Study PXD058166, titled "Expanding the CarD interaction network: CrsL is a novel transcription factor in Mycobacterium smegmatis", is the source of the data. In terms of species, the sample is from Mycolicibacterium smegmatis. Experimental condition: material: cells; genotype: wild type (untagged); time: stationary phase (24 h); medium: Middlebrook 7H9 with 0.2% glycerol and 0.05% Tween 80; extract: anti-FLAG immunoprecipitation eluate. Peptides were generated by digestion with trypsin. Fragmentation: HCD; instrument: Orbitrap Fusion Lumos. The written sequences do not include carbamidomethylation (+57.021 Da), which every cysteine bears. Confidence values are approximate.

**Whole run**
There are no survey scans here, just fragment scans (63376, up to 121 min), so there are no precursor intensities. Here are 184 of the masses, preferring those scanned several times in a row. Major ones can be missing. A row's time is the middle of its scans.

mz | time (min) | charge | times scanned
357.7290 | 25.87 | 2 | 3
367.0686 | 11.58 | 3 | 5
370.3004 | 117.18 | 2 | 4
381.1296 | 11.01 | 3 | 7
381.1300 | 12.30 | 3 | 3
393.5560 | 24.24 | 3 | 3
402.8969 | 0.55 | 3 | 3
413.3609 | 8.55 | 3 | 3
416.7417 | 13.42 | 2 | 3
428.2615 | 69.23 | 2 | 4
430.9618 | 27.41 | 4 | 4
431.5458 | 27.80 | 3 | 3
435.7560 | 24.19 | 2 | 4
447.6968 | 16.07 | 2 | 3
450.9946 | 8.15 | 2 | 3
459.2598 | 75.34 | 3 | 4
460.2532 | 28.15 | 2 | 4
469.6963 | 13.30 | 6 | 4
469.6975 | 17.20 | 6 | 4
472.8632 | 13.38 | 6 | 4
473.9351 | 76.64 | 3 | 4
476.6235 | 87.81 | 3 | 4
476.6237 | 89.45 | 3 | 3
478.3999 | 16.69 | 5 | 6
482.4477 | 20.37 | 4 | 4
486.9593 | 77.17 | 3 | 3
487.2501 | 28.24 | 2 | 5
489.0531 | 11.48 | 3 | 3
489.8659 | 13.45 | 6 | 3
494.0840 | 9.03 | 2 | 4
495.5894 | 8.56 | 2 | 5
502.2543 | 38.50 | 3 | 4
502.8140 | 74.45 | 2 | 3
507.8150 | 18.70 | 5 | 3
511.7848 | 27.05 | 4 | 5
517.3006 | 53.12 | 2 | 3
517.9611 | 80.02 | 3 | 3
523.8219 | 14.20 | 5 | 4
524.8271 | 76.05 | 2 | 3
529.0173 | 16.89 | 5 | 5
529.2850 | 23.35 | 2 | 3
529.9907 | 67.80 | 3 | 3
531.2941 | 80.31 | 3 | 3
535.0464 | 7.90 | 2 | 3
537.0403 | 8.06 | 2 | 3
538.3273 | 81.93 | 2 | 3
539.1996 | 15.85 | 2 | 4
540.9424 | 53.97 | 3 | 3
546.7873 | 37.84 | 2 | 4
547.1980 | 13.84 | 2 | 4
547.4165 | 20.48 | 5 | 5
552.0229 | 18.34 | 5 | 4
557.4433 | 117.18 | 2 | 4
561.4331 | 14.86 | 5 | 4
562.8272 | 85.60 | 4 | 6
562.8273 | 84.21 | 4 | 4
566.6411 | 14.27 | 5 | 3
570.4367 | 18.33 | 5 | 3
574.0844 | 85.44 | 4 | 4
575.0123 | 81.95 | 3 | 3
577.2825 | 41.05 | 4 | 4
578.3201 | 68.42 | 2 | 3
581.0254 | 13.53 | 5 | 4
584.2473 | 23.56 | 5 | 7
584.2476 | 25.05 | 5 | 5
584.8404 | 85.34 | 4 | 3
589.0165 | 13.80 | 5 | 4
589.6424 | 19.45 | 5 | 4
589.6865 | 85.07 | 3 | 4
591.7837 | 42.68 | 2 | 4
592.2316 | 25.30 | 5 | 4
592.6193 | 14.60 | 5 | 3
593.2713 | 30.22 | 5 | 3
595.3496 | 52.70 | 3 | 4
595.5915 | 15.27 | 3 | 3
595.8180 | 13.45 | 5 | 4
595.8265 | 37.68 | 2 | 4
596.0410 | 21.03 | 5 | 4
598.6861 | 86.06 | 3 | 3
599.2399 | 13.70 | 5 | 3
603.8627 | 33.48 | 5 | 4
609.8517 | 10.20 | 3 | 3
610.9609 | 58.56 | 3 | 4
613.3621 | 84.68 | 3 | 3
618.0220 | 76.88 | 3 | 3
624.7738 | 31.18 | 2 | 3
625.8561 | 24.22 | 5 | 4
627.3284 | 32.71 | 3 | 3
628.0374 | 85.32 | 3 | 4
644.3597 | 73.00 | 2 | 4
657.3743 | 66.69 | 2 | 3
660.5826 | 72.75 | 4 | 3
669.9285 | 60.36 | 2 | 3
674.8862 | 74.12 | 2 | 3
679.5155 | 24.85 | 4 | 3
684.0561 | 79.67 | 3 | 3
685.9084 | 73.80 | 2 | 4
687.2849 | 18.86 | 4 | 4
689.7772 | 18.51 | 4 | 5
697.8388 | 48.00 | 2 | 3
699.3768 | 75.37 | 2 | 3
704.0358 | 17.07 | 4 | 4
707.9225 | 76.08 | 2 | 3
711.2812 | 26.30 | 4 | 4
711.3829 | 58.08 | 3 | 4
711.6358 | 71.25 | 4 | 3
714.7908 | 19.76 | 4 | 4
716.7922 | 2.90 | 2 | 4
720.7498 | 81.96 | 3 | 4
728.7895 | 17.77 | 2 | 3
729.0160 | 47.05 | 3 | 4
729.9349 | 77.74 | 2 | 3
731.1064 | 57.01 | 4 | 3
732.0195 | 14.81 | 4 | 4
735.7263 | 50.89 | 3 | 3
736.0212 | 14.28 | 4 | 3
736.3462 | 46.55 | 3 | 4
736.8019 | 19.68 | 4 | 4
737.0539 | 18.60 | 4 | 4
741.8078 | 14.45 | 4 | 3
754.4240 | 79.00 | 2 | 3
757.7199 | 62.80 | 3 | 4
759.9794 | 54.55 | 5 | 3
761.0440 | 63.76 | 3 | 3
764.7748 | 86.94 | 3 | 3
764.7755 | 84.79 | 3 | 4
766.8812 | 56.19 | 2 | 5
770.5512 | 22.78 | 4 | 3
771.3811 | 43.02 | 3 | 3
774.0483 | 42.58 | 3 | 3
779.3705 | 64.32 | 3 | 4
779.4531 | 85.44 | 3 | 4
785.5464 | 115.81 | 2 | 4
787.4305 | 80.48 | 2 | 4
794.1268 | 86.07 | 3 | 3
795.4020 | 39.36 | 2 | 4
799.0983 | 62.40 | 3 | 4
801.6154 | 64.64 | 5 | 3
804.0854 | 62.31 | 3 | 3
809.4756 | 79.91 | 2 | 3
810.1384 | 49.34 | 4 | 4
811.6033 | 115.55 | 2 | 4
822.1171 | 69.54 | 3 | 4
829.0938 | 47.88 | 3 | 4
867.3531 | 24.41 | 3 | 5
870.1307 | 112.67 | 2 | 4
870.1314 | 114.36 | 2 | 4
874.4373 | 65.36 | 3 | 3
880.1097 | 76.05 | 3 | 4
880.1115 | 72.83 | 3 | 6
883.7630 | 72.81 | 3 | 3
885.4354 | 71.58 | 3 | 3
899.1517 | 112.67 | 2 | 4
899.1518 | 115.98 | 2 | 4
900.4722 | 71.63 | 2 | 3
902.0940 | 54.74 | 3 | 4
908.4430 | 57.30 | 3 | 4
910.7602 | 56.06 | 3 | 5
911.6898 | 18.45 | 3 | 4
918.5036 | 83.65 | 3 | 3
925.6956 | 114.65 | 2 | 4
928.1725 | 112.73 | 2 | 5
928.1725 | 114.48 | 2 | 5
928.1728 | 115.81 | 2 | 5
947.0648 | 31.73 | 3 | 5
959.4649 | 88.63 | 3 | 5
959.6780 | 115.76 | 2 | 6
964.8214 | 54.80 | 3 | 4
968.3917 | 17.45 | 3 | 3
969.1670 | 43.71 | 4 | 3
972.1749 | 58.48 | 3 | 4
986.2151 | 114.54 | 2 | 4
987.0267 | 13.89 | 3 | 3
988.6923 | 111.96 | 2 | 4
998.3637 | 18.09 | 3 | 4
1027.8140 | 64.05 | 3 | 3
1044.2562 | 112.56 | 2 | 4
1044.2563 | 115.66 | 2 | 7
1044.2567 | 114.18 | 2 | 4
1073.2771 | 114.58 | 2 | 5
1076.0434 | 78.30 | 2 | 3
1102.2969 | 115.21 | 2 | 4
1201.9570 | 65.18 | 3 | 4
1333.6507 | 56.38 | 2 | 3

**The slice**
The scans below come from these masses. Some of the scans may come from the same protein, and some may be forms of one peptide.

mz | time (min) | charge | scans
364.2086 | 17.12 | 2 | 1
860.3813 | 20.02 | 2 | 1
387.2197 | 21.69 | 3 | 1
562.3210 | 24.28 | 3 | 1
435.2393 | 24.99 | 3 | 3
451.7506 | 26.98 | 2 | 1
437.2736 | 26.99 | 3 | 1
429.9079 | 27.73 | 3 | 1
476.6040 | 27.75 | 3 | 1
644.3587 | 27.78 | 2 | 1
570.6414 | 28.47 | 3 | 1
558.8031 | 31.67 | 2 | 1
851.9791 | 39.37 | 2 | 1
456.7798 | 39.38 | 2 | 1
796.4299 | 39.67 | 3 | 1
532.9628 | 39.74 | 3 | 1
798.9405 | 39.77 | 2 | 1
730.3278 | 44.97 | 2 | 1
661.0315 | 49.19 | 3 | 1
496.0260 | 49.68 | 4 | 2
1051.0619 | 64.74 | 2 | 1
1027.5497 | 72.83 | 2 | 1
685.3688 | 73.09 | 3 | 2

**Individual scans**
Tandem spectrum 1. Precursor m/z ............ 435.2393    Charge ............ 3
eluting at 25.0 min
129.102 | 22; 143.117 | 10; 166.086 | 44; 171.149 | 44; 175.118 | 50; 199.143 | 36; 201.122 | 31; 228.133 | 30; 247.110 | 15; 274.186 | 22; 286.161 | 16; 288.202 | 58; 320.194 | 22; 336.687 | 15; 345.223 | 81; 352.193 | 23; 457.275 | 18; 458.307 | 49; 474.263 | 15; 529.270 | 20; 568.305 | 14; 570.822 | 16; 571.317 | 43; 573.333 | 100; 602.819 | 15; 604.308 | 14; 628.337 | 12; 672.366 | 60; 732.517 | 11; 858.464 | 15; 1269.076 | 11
Peptide: VM[Oxidation]AKDAVDLAVR (very strong)
Protein: Glycerol-3-phosphate dehydrogenase (MSMEG_6761, A0R730)
Labelled peaks: 175.118 [y_1], 247.110 [b_2], 274.186 [y_2], 345.223 [y_3], 458.307 [y_4], 568.305 [b_6-CH4SO], 570.822 [y_11-CH4SO++], 573.333 [y_5], 602.819 [y_11++], 858.464 [y_8]

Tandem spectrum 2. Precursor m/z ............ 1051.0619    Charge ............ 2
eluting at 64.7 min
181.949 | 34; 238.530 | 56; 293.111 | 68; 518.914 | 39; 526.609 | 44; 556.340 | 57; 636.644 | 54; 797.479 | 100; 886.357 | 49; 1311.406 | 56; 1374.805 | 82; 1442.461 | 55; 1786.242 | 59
Peptide: EYFVGMPAPAGAIGAIGPLAAK (weak)
Protein: CDP-diacylglycerol--serine O-phosphatidyltransferase (MSMEG_0860, A0QQS5), if the peptide is right
Labelled peaks: 293.111 [b_2], 556.340 [y_6], 797.479 [y_9], 1374.805 [y_16]

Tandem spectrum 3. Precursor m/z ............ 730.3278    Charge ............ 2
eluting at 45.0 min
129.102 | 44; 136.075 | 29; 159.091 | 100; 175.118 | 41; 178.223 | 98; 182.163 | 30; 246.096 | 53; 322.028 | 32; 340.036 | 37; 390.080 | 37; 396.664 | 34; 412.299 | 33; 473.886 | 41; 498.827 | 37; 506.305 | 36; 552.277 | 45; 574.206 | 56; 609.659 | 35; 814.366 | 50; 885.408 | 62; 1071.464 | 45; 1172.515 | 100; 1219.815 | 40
Peptide: WTTGEAFDDYVR (very strong)
Protein: NAD-dependent epimerase/dehydratase (MSMEI_0922, I7FXC1)
Labelled peaks: 136.075 [Imm-Y], 159.091 [Imm-W], 175.118 [y_1], 552.277 [y_4], 814.366 [y_6], 885.408 [y_7], 1071.464 [y_9], 1172.515 [y_10]

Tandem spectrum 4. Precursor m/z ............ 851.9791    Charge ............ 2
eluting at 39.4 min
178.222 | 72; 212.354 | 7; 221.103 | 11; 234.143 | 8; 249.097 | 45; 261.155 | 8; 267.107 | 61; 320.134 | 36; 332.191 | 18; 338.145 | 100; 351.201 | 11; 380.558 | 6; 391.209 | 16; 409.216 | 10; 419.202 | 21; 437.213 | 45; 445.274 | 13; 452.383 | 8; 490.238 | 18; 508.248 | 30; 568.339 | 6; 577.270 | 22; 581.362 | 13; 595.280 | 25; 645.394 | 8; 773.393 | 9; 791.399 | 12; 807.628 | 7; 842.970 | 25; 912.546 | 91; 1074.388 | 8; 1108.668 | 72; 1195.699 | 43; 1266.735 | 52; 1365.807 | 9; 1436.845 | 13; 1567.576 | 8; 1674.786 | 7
Peptide: EHAVASPVPGLTVIAGGK (very strong)
Protein: Glycerol-3-phosphate dehydrogenase (MSMEG_6761, A0R730)
Labelled peaks: 249.097 [b_2-H2O], 261.155 [y_3], 267.107 [b_2], 320.134 [b_3-H2O], 332.191 [y_4], 338.145 [b_3], 351.201 [int PVPG], 409.216 [a_4], 419.202 [b_4-H2O], 437.213 [b_4], 445.274 [y_5], 490.238 [b_5-H2O], 508.248 [b_5], 577.270 [b_6-H2O], 581.362 [int PGLTVI], 595.280 [b_6], 645.394 [y_7], 773.393 [b_8-H2O], 791.399 [b_8], 842.970 [parent-H2O++], 912.546 [y_10], 1108.668 [y_12], 1195.699 [y_13], 1266.735 [y_14], 1365.807 [y_15], 1436.845 [y_16]

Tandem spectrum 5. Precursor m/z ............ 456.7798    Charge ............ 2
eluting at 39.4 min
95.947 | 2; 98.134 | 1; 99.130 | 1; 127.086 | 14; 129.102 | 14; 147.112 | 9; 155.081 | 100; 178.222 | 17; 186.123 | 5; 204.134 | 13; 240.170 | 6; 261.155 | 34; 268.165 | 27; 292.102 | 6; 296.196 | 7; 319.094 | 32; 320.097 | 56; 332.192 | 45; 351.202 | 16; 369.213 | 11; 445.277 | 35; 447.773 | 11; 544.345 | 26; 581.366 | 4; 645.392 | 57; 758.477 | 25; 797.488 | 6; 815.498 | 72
Relative to scan 4, this peptide measures about 790.40 Da lighter. Shared peaks include that scan's y_3, y_4, y_5 and y_7.
Peptide: PGLTVIAGGK (very strong)
Protein: Glycerol-3-phosphate dehydrogenase (MSMEG_6761, A0R730)
Labelled peaks: 127.086 [a_2], 129.102 [y_1-H2O], 147.112 [y_1], 155.081 [b_2], 186.123 [y_2-H2O], 204.134 [y_2], 240.170 [a_3], 261.155 [y_3], 268.165 [b_3], 332.192 [y_4], 351.202 [b_4-H2O], 369.213 [b_4], 445.277 [y_5], 447.773 [parent-H2O++], 544.345 [y_6], 581.366 [b_6], 645.392 [y_7], 758.477 [y_8], 797.488 [y_9-H2O], 815.498 [y_9]

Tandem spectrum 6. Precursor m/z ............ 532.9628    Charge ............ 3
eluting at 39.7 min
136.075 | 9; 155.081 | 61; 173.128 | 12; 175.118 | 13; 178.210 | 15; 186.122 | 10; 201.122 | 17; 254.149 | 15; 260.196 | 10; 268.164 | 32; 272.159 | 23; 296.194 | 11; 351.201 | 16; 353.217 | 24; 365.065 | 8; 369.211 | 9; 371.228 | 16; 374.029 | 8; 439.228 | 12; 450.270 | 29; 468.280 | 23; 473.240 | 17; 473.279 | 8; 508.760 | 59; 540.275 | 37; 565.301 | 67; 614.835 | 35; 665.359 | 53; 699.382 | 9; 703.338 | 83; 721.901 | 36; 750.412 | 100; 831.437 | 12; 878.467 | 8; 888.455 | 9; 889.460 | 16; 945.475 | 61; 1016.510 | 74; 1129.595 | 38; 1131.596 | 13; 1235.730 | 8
Against scan 5, this peptide measures about 684.32 Da heavier. Shared peaks include scan 5's b_2, b_3 and b_4. Moved by the same mass: that scan's y_1 to 831.437 (y_6 here), y_2 to 888.455 (y_7 here), y_3 to 945.475 (y_8 here), y_4 to 1016.510 (y_9 here), y_5 to 1129.595 (y_10 here).
Peptide: PGLTVIAGGKYTTYR (very strong)
Protein: Glycerol-3-phosphate dehydrogenase (MSMEG_6761, A0R730)
Labelled peaks: 136.075 [Imm-Y], 155.081 [b_2], 173.128 [int TV-CO], 175.118 [y_1], 186.122 [int GK], 201.122 [int TV], 254.149 [int GLT-H2O], 268.164 [b_3], 272.159 [int GLT], 351.201 [b_4-H2O], 369.211 [b_4], 371.228 [int GLTV], 439.228 [y_3], 450.270 [b_5-H2O], 468.280 [b_5], 473.240 [y_8++], 508.760 [y_9++], 540.275 [y_4], 565.301 [y_10++], 614.835 [y_11++], 665.359 [y_12++], 703.338 [y_5], 721.901 [y_13++], 750.412 [y_14++], 831.437 [y_6], 888.455 [y_7], 945.475 [y_8], 1016.510 [y_9], 1129.595 [y_10]

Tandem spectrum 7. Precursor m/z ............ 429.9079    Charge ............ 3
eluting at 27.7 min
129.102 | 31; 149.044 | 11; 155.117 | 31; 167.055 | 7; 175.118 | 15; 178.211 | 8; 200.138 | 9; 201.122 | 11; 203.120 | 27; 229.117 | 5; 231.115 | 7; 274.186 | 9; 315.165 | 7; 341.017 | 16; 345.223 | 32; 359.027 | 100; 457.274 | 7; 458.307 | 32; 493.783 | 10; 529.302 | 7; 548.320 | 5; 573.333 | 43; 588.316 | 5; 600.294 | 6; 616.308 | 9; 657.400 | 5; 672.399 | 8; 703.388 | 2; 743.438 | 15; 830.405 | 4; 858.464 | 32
Relative to scan 1, the neutral mass is about 15.99 Da lighter. Shared peaks include that scan's y_1, y_2, y_3, y_4, y_5 and y_8. Moved by the same mass: that scan's b_2 to 231.115.
Peptide: VMAKDAVDLAVR (very strong)
Protein: Glycerol-3-phosphate dehydrogenase (MSMEG_6761, A0R730)
Labelled peaks: 175.118 [y_1], 200.138 [int AK], 201.122 [int DL-CO], 203.120 [a_2], 229.117 [int DL], 231.115 [b_2], 274.186 [y_2], 315.165 [int AKD], 345.223 [y_3], 458.307 [y_4], 493.783 [y_9++], 529.302 [y_10++], 573.333 [y_5], 588.316 [a_6], 616.308 [b_6], 672.399 [y_6], 743.438 [y_7], 830.405 [b_8], 858.464 [y_8]

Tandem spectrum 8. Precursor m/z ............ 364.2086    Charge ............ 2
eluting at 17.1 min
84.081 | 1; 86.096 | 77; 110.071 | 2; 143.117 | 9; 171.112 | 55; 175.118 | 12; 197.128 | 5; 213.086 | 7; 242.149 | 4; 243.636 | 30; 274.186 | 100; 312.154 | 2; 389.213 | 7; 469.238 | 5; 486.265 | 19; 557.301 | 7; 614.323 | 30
Peptide: LGAPDVR (strong)
Protein: Glycerol-3-phosphate dehydrogenase (MSMEG_6761, A0R730)
Labelled peaks: 86.096 [Imm-L/I], 143.117 [a_2], 171.112 [b_2], 175.118 [y_1], 213.086 [int PD], 242.149 [b_3], 243.636 [y_4++], 274.186 [y_2], 312.154 [int PDV], 389.213 [y_3], 469.238 [y_4-NH3], 486.265 [y_4], 557.301 [y_5], 614.323 [y_6]

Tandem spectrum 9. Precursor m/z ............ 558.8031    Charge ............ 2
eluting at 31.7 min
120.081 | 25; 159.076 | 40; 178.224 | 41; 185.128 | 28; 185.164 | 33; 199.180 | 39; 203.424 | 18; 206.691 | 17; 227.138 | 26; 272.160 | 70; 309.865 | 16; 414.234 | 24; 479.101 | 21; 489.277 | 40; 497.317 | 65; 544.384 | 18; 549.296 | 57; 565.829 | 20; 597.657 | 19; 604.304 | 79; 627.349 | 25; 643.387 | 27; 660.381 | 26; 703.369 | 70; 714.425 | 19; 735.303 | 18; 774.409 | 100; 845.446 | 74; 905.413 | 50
Peptide: SALAAVDSLNR (very strong)
Protein: NAD-dependent epimerase/dehydratase (MSMEI_0922, I7FXC1)
Labelled peaks: 159.076 [b_2], 185.128 [int AL], 272.160 [b_3], 414.234 [b_5], 489.277 [y_4], 604.304 [y_5], 703.369 [y_6], 774.409 [y_7], 845.446 [y_8]

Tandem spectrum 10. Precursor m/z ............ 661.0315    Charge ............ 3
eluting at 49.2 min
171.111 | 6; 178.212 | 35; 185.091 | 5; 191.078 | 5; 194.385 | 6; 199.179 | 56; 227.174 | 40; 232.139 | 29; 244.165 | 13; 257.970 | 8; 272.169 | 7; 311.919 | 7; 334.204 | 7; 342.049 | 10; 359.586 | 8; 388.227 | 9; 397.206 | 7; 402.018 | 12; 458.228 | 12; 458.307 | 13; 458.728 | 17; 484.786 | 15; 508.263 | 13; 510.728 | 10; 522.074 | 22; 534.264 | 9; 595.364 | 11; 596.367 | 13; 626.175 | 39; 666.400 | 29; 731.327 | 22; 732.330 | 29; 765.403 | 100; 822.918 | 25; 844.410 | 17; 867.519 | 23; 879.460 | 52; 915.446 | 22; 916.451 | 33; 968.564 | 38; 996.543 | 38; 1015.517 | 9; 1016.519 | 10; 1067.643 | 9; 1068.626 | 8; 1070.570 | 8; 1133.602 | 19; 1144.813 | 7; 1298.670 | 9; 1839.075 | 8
Peptide: RTAEDTGLAVTTVAHLLGR (strong)
Protein: Glycerol-3-phosphate dehydrogenase (MSMEG_6761, A0R730)
Labelled peaks: 232.139 [y_2], 458.228 [b_4], 458.307 [y_4], 595.364 [y_5], 666.400 [y_6], 731.327 [b_7], 844.410 [b_8], 915.446 [b_9]

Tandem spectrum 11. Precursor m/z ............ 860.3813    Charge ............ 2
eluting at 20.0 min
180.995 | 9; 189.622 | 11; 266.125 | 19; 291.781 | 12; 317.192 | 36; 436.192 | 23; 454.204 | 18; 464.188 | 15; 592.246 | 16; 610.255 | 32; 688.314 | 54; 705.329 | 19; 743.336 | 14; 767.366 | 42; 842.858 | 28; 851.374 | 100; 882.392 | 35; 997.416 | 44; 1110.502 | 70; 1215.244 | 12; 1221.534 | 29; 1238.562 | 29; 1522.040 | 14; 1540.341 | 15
Peptide: ESQHQLDDYTADAAR (very strong)
Protein: Glycerol-3-phosphate dehydrogenase (MSMEG_6761, A0R730)
Labelled peaks: 266.125 [int QH], 317.192 [y_3], 464.188 [b_4-H2O], 592.246 [b_5-H2O], 610.255 [b_5], 688.314 [y_12++], 705.329 [b_6-H2O], 743.336 [y_13-H2O++], 767.366 [y_7], 851.374 [parent-H2O++], 882.392 [y_8], 997.416 [y_9], 1110.502 [y_10], 1221.534 [y_11-NH3], 1238.562 [y_11]

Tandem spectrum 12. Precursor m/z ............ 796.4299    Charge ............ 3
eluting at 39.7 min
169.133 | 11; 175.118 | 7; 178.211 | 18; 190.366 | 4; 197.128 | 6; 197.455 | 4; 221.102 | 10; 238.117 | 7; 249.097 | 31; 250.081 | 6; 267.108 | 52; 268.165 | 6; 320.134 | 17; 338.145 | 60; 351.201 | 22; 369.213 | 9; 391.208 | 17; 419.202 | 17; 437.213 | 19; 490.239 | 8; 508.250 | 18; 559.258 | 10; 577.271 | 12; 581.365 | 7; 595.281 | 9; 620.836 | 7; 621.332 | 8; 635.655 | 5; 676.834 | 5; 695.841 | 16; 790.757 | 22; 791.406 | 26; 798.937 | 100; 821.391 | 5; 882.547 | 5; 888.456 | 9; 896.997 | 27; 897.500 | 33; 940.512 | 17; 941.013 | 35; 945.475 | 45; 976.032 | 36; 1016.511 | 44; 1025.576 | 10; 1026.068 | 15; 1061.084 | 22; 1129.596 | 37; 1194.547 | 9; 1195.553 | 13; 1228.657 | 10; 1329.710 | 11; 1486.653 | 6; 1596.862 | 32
Compared with scan 4, this peptide measures about 684.32 Da heavier. The peaks in common include that scan's b_2, b_3, b_4, b_5, b_6 and b_8. Shifted by that mass: that scan's y_4 to 1016.511 (y_9 here), y_5 to 1129.596 (y_10 here), y_7 to 1329.710 (y_12 here), y_10 to 1596.862 (y_15 here).
Peptide: EHAVASPVPGLTVIAGGKYTTYR (very strong)
Protein: Glycerol-3-phosphate dehydrogenase (MSMEG_6761, A0R730)
Labelled peaks: 169.133 [int PV-CO], 175.118 [y_1], 197.128 [int PV], 249.097 [b_2-H2O], 267.108 [b_2], 268.165 [int PGL], 320.134 [b_3-H2O], 338.145 [b_3], 351.201 [int PVPG], 369.213 [int PGLT], 419.202 [b_4-H2O], 437.213 [b_4], 490.239 [b_5-H2O], 508.250 [b_5], 577.271 [b_6-H2O], 581.365 [int PGLTVI], 595.281 [b_6], 620.836 [b_13-H2O++], 621.332 [b_13-H2O++ isotope], 790.757 [parent-NH3+++], 791.406 [b_8], 798.937 [y_15++], 888.456 [b_9], 896.997 [y_17++], 897.500 [y_17++ isotope], 940.512 [y_18++], 941.013 [y_18++ isotope], 945.475 [b_10], 976.032 [y_19++], 1016.511 [y_9], 1061.084 [y_21++], 1129.596 [y_10], 1228.657 [y_11], 1329.710 [y_12], 1596.862 [y_15]

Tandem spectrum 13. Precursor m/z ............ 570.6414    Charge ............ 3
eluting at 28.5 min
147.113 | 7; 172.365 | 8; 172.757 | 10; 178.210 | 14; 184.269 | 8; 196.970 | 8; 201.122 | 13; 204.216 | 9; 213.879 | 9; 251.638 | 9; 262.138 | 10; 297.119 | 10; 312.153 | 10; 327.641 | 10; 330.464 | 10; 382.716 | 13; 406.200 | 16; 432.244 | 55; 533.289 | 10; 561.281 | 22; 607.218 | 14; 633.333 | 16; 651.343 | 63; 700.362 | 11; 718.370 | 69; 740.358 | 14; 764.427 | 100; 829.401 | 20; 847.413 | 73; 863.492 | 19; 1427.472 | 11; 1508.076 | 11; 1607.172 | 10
Peptide: IHAVTELVEGQTPSTK (strong)
Protein: Large ribosomal subunit protein uL4 (rplD, A0QSD2)
Labelled peaks: 147.113 [y_1], 201.122 [int VT], 382.716 [b_7++], 432.244 [y_4], 533.289 [y_5], 633.333 [b_6-H2O], 651.343 [b_6], 700.362 [y_7-H2O], 718.370 [y_7], 764.427 [b_7], 829.401 [y_8-H2O], 847.413 [y_8], 863.492 [b_8]

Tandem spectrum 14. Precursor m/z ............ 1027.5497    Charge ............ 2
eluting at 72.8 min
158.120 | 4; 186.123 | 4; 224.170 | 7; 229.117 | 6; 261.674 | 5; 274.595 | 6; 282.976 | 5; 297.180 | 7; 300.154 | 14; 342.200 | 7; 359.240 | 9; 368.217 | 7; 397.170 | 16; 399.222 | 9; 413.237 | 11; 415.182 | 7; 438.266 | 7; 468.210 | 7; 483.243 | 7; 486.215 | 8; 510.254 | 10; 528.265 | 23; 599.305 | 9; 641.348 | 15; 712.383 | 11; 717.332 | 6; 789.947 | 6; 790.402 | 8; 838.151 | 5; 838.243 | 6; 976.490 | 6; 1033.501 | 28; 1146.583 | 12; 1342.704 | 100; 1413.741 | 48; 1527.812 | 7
Peptide: EVADLIAPVLGWSQTDIAR (very strong)
Protein: Glycerol-3-phosphate dehydrogenase (MSMEG_6761, A0R730)
Labelled peaks: 229.117 [b_2], 300.154 [b_3], 342.200 [int DLI], 359.240 [y_3], 397.170 [b_4-H2O], 399.222 [int VADL], 413.237 [int ADLI], 415.182 [b_4], 510.254 [b_5-H2O], 528.265 [b_5], 641.348 [b_6], 712.383 [b_7], 790.402 [y_7], 976.490 [y_8], 1033.501 [y_9], 1146.583 [y_10], 1342.704 [y_12], 1413.741 [y_13]

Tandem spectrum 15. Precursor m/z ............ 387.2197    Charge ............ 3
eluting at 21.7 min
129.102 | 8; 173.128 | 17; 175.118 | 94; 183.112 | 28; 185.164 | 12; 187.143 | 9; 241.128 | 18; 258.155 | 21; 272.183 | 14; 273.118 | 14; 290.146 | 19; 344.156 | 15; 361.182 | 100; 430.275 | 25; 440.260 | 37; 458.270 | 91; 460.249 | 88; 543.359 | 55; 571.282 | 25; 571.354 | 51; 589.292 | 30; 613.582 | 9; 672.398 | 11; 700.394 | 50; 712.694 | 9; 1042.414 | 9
Peptide: TRISIEVADR (very strong)
Protein: Glycerol-3-phosphate dehydrogenase (MSMEG_6761, A0R730)
Labelled peaks: 175.118 [y_1], 241.128 [b_2-NH3], 258.155 [b_2], 273.118 [y_2-NH3], 290.146 [y_2], 344.156 [y_3-NH3], 361.182 [y_3], 430.275 [a_4], 440.260 [b_4-H2O], 458.270 [b_4], 460.249 [y_4], 543.359 [a_5], 571.282 [y_5-H2O], 571.354 [b_5], 589.292 [y_5], 672.398 [a_6], 700.394 [b_6]

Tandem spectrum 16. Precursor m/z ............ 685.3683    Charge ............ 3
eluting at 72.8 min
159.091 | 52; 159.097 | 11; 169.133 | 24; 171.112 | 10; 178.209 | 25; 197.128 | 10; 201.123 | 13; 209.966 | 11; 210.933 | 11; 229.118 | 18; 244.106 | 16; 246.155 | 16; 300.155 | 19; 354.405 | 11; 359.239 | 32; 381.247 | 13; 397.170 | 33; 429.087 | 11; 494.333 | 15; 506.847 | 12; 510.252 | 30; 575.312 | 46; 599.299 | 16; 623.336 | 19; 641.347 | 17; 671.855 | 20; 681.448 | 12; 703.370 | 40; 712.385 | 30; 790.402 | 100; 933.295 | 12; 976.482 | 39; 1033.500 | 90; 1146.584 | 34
Same neutral mass as scan 14, at another charge and at about the same time. The peaks in common include scan 14's b_3, b_6, b_7, y_3, y_7, y_8, y_9 and y_10.
Peptide: EVADLIAPVLGWSQTDIAR (very strong)
Protein: Glycerol-3-phosphate dehydrogenase (MSMEG_6761, A0R730)
Labelled peaks: 159.091 [Imm-W], 169.133 [int PV-CO], 171.112 [int VA], 197.128 [int PV], 201.123 [a_2], 229.118 [b_2], 244.106 [int GW], 246.155 [y_2], 300.155 [b_3], 359.239 [y_3], 381.247 [int IAPV], 397.170 [b_4-H2O], 510.252 [b_5-H2O], 575.312 [y_5], 623.336 [y_11++], 641.347 [b_6], 671.855 [y_12++], 703.370 [y_6], 712.385 [b_7], 790.402 [y_7], 976.482 [y_8], 1033.500 [y_9], 1146.584 [y_10]

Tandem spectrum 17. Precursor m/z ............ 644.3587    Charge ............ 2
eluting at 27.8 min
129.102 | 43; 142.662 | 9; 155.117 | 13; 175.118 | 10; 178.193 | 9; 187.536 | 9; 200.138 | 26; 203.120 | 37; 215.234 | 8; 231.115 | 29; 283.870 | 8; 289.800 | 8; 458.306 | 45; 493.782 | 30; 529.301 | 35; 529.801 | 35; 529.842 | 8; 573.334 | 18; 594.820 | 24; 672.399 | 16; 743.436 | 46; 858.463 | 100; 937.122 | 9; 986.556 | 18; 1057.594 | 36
Same neutral mass as scan 7, at another charge and at about the same time. The peaks in common include scan 7's y_1, y_4, y_5, y_6, y_7, y_8, y_9++ and y_10++.
Peptide: VMAKDAVDLAVR (very strong)
Protein: Glycerol-3-phosphate dehydrogenase (MSMEG_6761, A0R730)
Labelled peaks: 175.118 [y_1], 200.138 [int AK], 203.120 [a_2], 231.115 [b_2], 458.306 [y_4], 493.782 [y_9++], 529.301 [y_10++], 529.801 [y_10++ isotope], 573.334 [y_5], 594.820 [y_11++], 672.399 [y_6], 743.436 [y_7], 858.463 [y_8], 986.556 [y_9], 1057.594 [y_10]

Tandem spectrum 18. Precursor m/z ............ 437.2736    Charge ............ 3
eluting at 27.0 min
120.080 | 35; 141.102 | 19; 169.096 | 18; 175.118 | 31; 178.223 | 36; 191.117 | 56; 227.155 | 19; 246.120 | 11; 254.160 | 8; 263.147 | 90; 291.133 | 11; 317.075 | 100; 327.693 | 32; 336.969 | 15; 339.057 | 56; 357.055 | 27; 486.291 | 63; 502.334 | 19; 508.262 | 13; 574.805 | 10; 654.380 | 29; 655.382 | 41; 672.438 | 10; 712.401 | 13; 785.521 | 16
Peptide: RRPDIAVTILR (strong)
Protein: NAD-dependent epimerase/dehydratase (MSMEI_0922, I7FXC1)
Labelled peaks: 175.118 [y_1], 263.147 [b_4++], 502.334 [y_4], 508.262 [b_4-NH3], 672.438 [y_6], 785.521 [y_7]

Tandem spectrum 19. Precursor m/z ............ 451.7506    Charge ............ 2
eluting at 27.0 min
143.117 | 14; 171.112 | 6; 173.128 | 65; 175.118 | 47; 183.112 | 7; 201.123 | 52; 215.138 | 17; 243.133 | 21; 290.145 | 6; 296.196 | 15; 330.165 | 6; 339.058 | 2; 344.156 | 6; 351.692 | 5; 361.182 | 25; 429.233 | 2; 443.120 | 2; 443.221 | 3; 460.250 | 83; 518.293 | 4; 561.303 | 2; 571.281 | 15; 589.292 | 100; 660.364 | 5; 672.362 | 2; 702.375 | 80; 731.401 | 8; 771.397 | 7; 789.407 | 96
Relative to scan 15, this peptide measures about 257.15 Da lighter. Recurring here: scan 15's y_1, y_2, y_3, y_4 and y_5. Moved by the same mass: scan 15's b_4 to 201.123 (b_2 here).
Peptide: ISIEVADR (very strong)
Protein: Glycerol-3-phosphate dehydrogenase (MSMEG_6761, A0R730)
Labelled peaks: 143.117 [int VA-CO], 171.112 [int VA], 173.128 [a_2], 175.118 [y_1], 183.112 [b_2-H2O], 201.123 [b_2], 215.138 [int IE-CO], 243.133 [int IE], 290.145 [y_2], 296.196 [b_3-H2O], 330.165 [int SIE], 344.156 [y_3-NH3], 351.692 [y_6++], 361.182 [y_3], 429.233 [int SIEV], 443.221 [y_4-NH3], 460.250 [y_4], 571.281 [y_5-H2O], 589.292 [y_5], 702.375 [y_6], 771.397 [y_7-H2O], 789.407 [y_7]

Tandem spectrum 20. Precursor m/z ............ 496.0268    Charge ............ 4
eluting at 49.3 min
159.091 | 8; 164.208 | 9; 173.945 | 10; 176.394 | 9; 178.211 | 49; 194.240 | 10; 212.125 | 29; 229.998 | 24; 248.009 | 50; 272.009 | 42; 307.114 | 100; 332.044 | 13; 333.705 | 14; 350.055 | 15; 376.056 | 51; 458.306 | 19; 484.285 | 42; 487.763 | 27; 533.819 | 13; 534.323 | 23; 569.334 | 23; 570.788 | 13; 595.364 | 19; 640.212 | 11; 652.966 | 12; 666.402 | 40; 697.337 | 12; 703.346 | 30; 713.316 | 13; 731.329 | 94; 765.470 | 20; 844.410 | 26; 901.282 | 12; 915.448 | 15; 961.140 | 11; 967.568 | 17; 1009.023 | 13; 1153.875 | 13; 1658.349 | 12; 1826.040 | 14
The same neutral mass as scan 10, at another charge and at about the same time. Shared peaks include that scan's b_7, b_8, b_9, y_4, y_5 and y_6.
Peptide: RTAEDTGLAVTTVAHLLGR (strong)
Protein: Glycerol-3-phosphate dehydrogenase (MSMEG_6761, A0R730)
Labelled peaks: 333.705 [y_6++], 458.306 [y_4], 484.285 [y_9++], 533.819 [y_10++], 569.334 [y_11++], 595.364 [y_5], 666.402 [y_6], 713.316 [b_7-H2O], 731.329 [b_7], 765.470 [y_7], 844.410 [b_8], 915.448 [b_9], 967.568 [y_9]

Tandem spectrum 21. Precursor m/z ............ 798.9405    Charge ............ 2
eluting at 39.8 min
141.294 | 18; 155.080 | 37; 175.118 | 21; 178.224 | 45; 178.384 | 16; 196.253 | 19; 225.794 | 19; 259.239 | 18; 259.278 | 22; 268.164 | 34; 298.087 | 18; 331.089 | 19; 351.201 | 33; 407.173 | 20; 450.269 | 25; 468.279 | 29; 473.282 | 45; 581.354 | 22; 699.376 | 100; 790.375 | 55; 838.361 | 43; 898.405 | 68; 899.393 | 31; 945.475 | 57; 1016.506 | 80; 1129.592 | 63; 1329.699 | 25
Same neutral mass as scan 6, at another charge and at about the same time. The peaks in common include scan 6's b_2, b_3, b_5, y_1, y_8, y_9 and y_10.
Peptide: PGLTVIAGGKYTTYR (strong)
Protein: Glycerol-3-phosphate dehydrogenase (MSMEG_6761, A0R730)
Labelled peaks: 155.080 [b_2], 175.118 [y_1], 268.164 [b_3], 351.201 [b_4-H2O], 450.269 [b_5-H2O], 468.279 [b_5], 581.354 [b_6], 945.475 [y_8], 1016.506 [y_9], 1129.592 [y_10], 1329.699 [y_12]

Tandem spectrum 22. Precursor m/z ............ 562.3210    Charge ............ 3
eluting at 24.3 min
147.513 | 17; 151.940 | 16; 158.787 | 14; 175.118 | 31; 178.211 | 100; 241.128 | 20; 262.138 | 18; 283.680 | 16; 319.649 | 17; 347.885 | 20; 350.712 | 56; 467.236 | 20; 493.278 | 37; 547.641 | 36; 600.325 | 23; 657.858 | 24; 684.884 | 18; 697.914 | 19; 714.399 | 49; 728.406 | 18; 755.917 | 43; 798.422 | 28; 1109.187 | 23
Peptide: TRISIEVADRGVAAAR (strong)
Protein: Glycerol-3-phosphate dehydrogenase (MSMEG_6761, A0R730)
Labelled peaks: 175.118 [y_1], 241.128 [b_2-NH3], 350.712 [y_7++], 657.858 [y_13++], 684.884 [b_13++], 714.399 [y_14++], 755.917 [b_15++], 798.422 [y_8-NH3]

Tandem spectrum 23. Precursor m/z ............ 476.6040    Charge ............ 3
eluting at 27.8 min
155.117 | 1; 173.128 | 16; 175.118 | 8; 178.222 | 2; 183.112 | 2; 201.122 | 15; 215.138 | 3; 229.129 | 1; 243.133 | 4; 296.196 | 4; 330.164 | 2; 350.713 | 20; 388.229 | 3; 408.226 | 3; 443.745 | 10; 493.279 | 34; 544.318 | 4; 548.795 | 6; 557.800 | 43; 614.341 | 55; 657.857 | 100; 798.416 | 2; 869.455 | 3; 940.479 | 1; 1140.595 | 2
Compared with scan 22, this peptide measures about 257.15 Da lighter. Recurring here: that scan's y_1, y_7++ and y_13++.
Peptide: ISIEVADRGVAAAR (very strong)
Protein: Glycerol-3-phosphate dehydrogenase (MSMEG_6761, A0R730)
Labelled peaks: 173.128 [a_2], 175.118 [y_1], 183.112 [b_2-H2O], 201.122 [b_2], 215.138 [int IE-CO], 229.129 [y_2-NH3], 243.133 [int IE], 296.196 [b_3-H2O], 330.164 [int SIE], 350.713 [y_7++], 388.229 [y_4], 408.226 [y_8++], 443.745 [y_9++], 493.279 [y_10++], 544.318 [y_6], 548.795 [y_11-H2O++], 557.800 [y_11++], 614.341 [y_12++], 657.857 [y_13++], 798.416 [y_8-NH3], 869.455 [y_9-NH3]

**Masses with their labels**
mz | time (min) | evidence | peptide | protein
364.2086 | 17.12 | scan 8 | LGAPDVR | Glycerol-3-phosphate dehydrogenase (A0R730)
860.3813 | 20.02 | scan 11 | ESQHQLDDYTADAAR | Glycerol-3-phosphate dehydrogenase (A0R730)
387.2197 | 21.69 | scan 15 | TRISIEVADR | Glycerol-3-phosphate dehydrogenase (A0R730)
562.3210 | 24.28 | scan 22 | TRISIEVADRGVAAAR | Glycerol-3-phosphate dehydrogenase (A0R730)
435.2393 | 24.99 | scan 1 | VM[Oxidation]AKDAVDLAVR | Glycerol-3-phosphate dehydrogenase (A0R730)
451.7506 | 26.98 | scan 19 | ISIEVADR | Glycerol-3-phosphate dehydrogenase (A0R730)
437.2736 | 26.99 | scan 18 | RRPDIAVTILR | NAD-dependent epimerase/dehydratase (I7FXC1)
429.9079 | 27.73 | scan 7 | VMAKDAVDLAVR | Glycerol-3-phosphate dehydrogenase (A0R730)
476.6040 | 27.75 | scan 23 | ISIEVADRGVAAAR | Glycerol-3-phosphate dehydrogenase (A0R730)
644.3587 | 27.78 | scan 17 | VMAKDAVDLAVR | Glycerol-3-phosphate dehydrogenase (A0R730)
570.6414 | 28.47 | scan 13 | IHAVTELVEGQTPSTK | rplD
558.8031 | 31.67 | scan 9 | SALAAVDSLNR | NAD-dependent epimerase/dehydratase (I7FXC1)
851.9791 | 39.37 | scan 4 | EHAVASPVPGLTVIAGGK | Glycerol-3-phosphate dehydrogenase (A0R730)
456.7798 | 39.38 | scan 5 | PGLTVIAGGK | Glycerol-3-phosphate dehydrogenase (A0R730)
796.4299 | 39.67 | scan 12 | EHAVASPVPGLTVIAGGKYTTYR | Glycerol-3-phosphate dehydrogenase (A0R730)
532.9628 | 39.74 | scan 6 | PGLTVIAGGKYTTYR | Glycerol-3-phosphate dehydrogenase (A0R730)
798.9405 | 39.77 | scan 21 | PGLTVIAGGKYTTYR | Glycerol-3-phosphate dehydrogenase (A0R730)
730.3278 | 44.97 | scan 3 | WTTGEAFDDYVR | NAD-dependent epimerase/dehydratase (I7FXC1)
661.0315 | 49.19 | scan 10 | RTAEDTGLAVTTVAHLLGR | Glycerol-3-phosphate dehydrogenase (A0R730)
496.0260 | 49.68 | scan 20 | RTAEDTGLAVTTVAHLLGR | Glycerol-3-phosphate dehydrogenase (A0R730)
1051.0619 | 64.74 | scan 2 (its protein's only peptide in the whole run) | EYFVGMPAPAGAIGAIGPLAAK (uncertain) | CDP-diacylglycerol--serine O-phosphatidyltransferase (A0QQS5), if the peptide is right (rests on one peptide)
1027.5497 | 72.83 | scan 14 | EVADLIAPVLGWSQTDIAR | Glycerol-3-phosphate dehydrogenase (A0R730)
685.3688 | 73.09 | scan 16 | EVADLIAPVLGWSQTDIAR | Glycerol-3-phosphate dehydrogenase (A0R730)

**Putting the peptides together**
- Scans 1, 4, 5, 6, 7, 8, 10, 11, 12, 14, 15, 16, 17, 19, 20, 21, 22 and 23: 13 peptides of Glycerol-3-phosphate dehydrogenase (MSMEG_6761, A0R730). These scans cover residues 358-392, 423-441, 494-528 and 542-563 of its 568 residues.
- Scans 3, 9 and 18: 3 peptides of NAD-dependent epimerase/dehydratase (MSMEI_0922, I7FXC1). These scans cover residues 196-206, 289-299 and 335-346 of its 375 residues.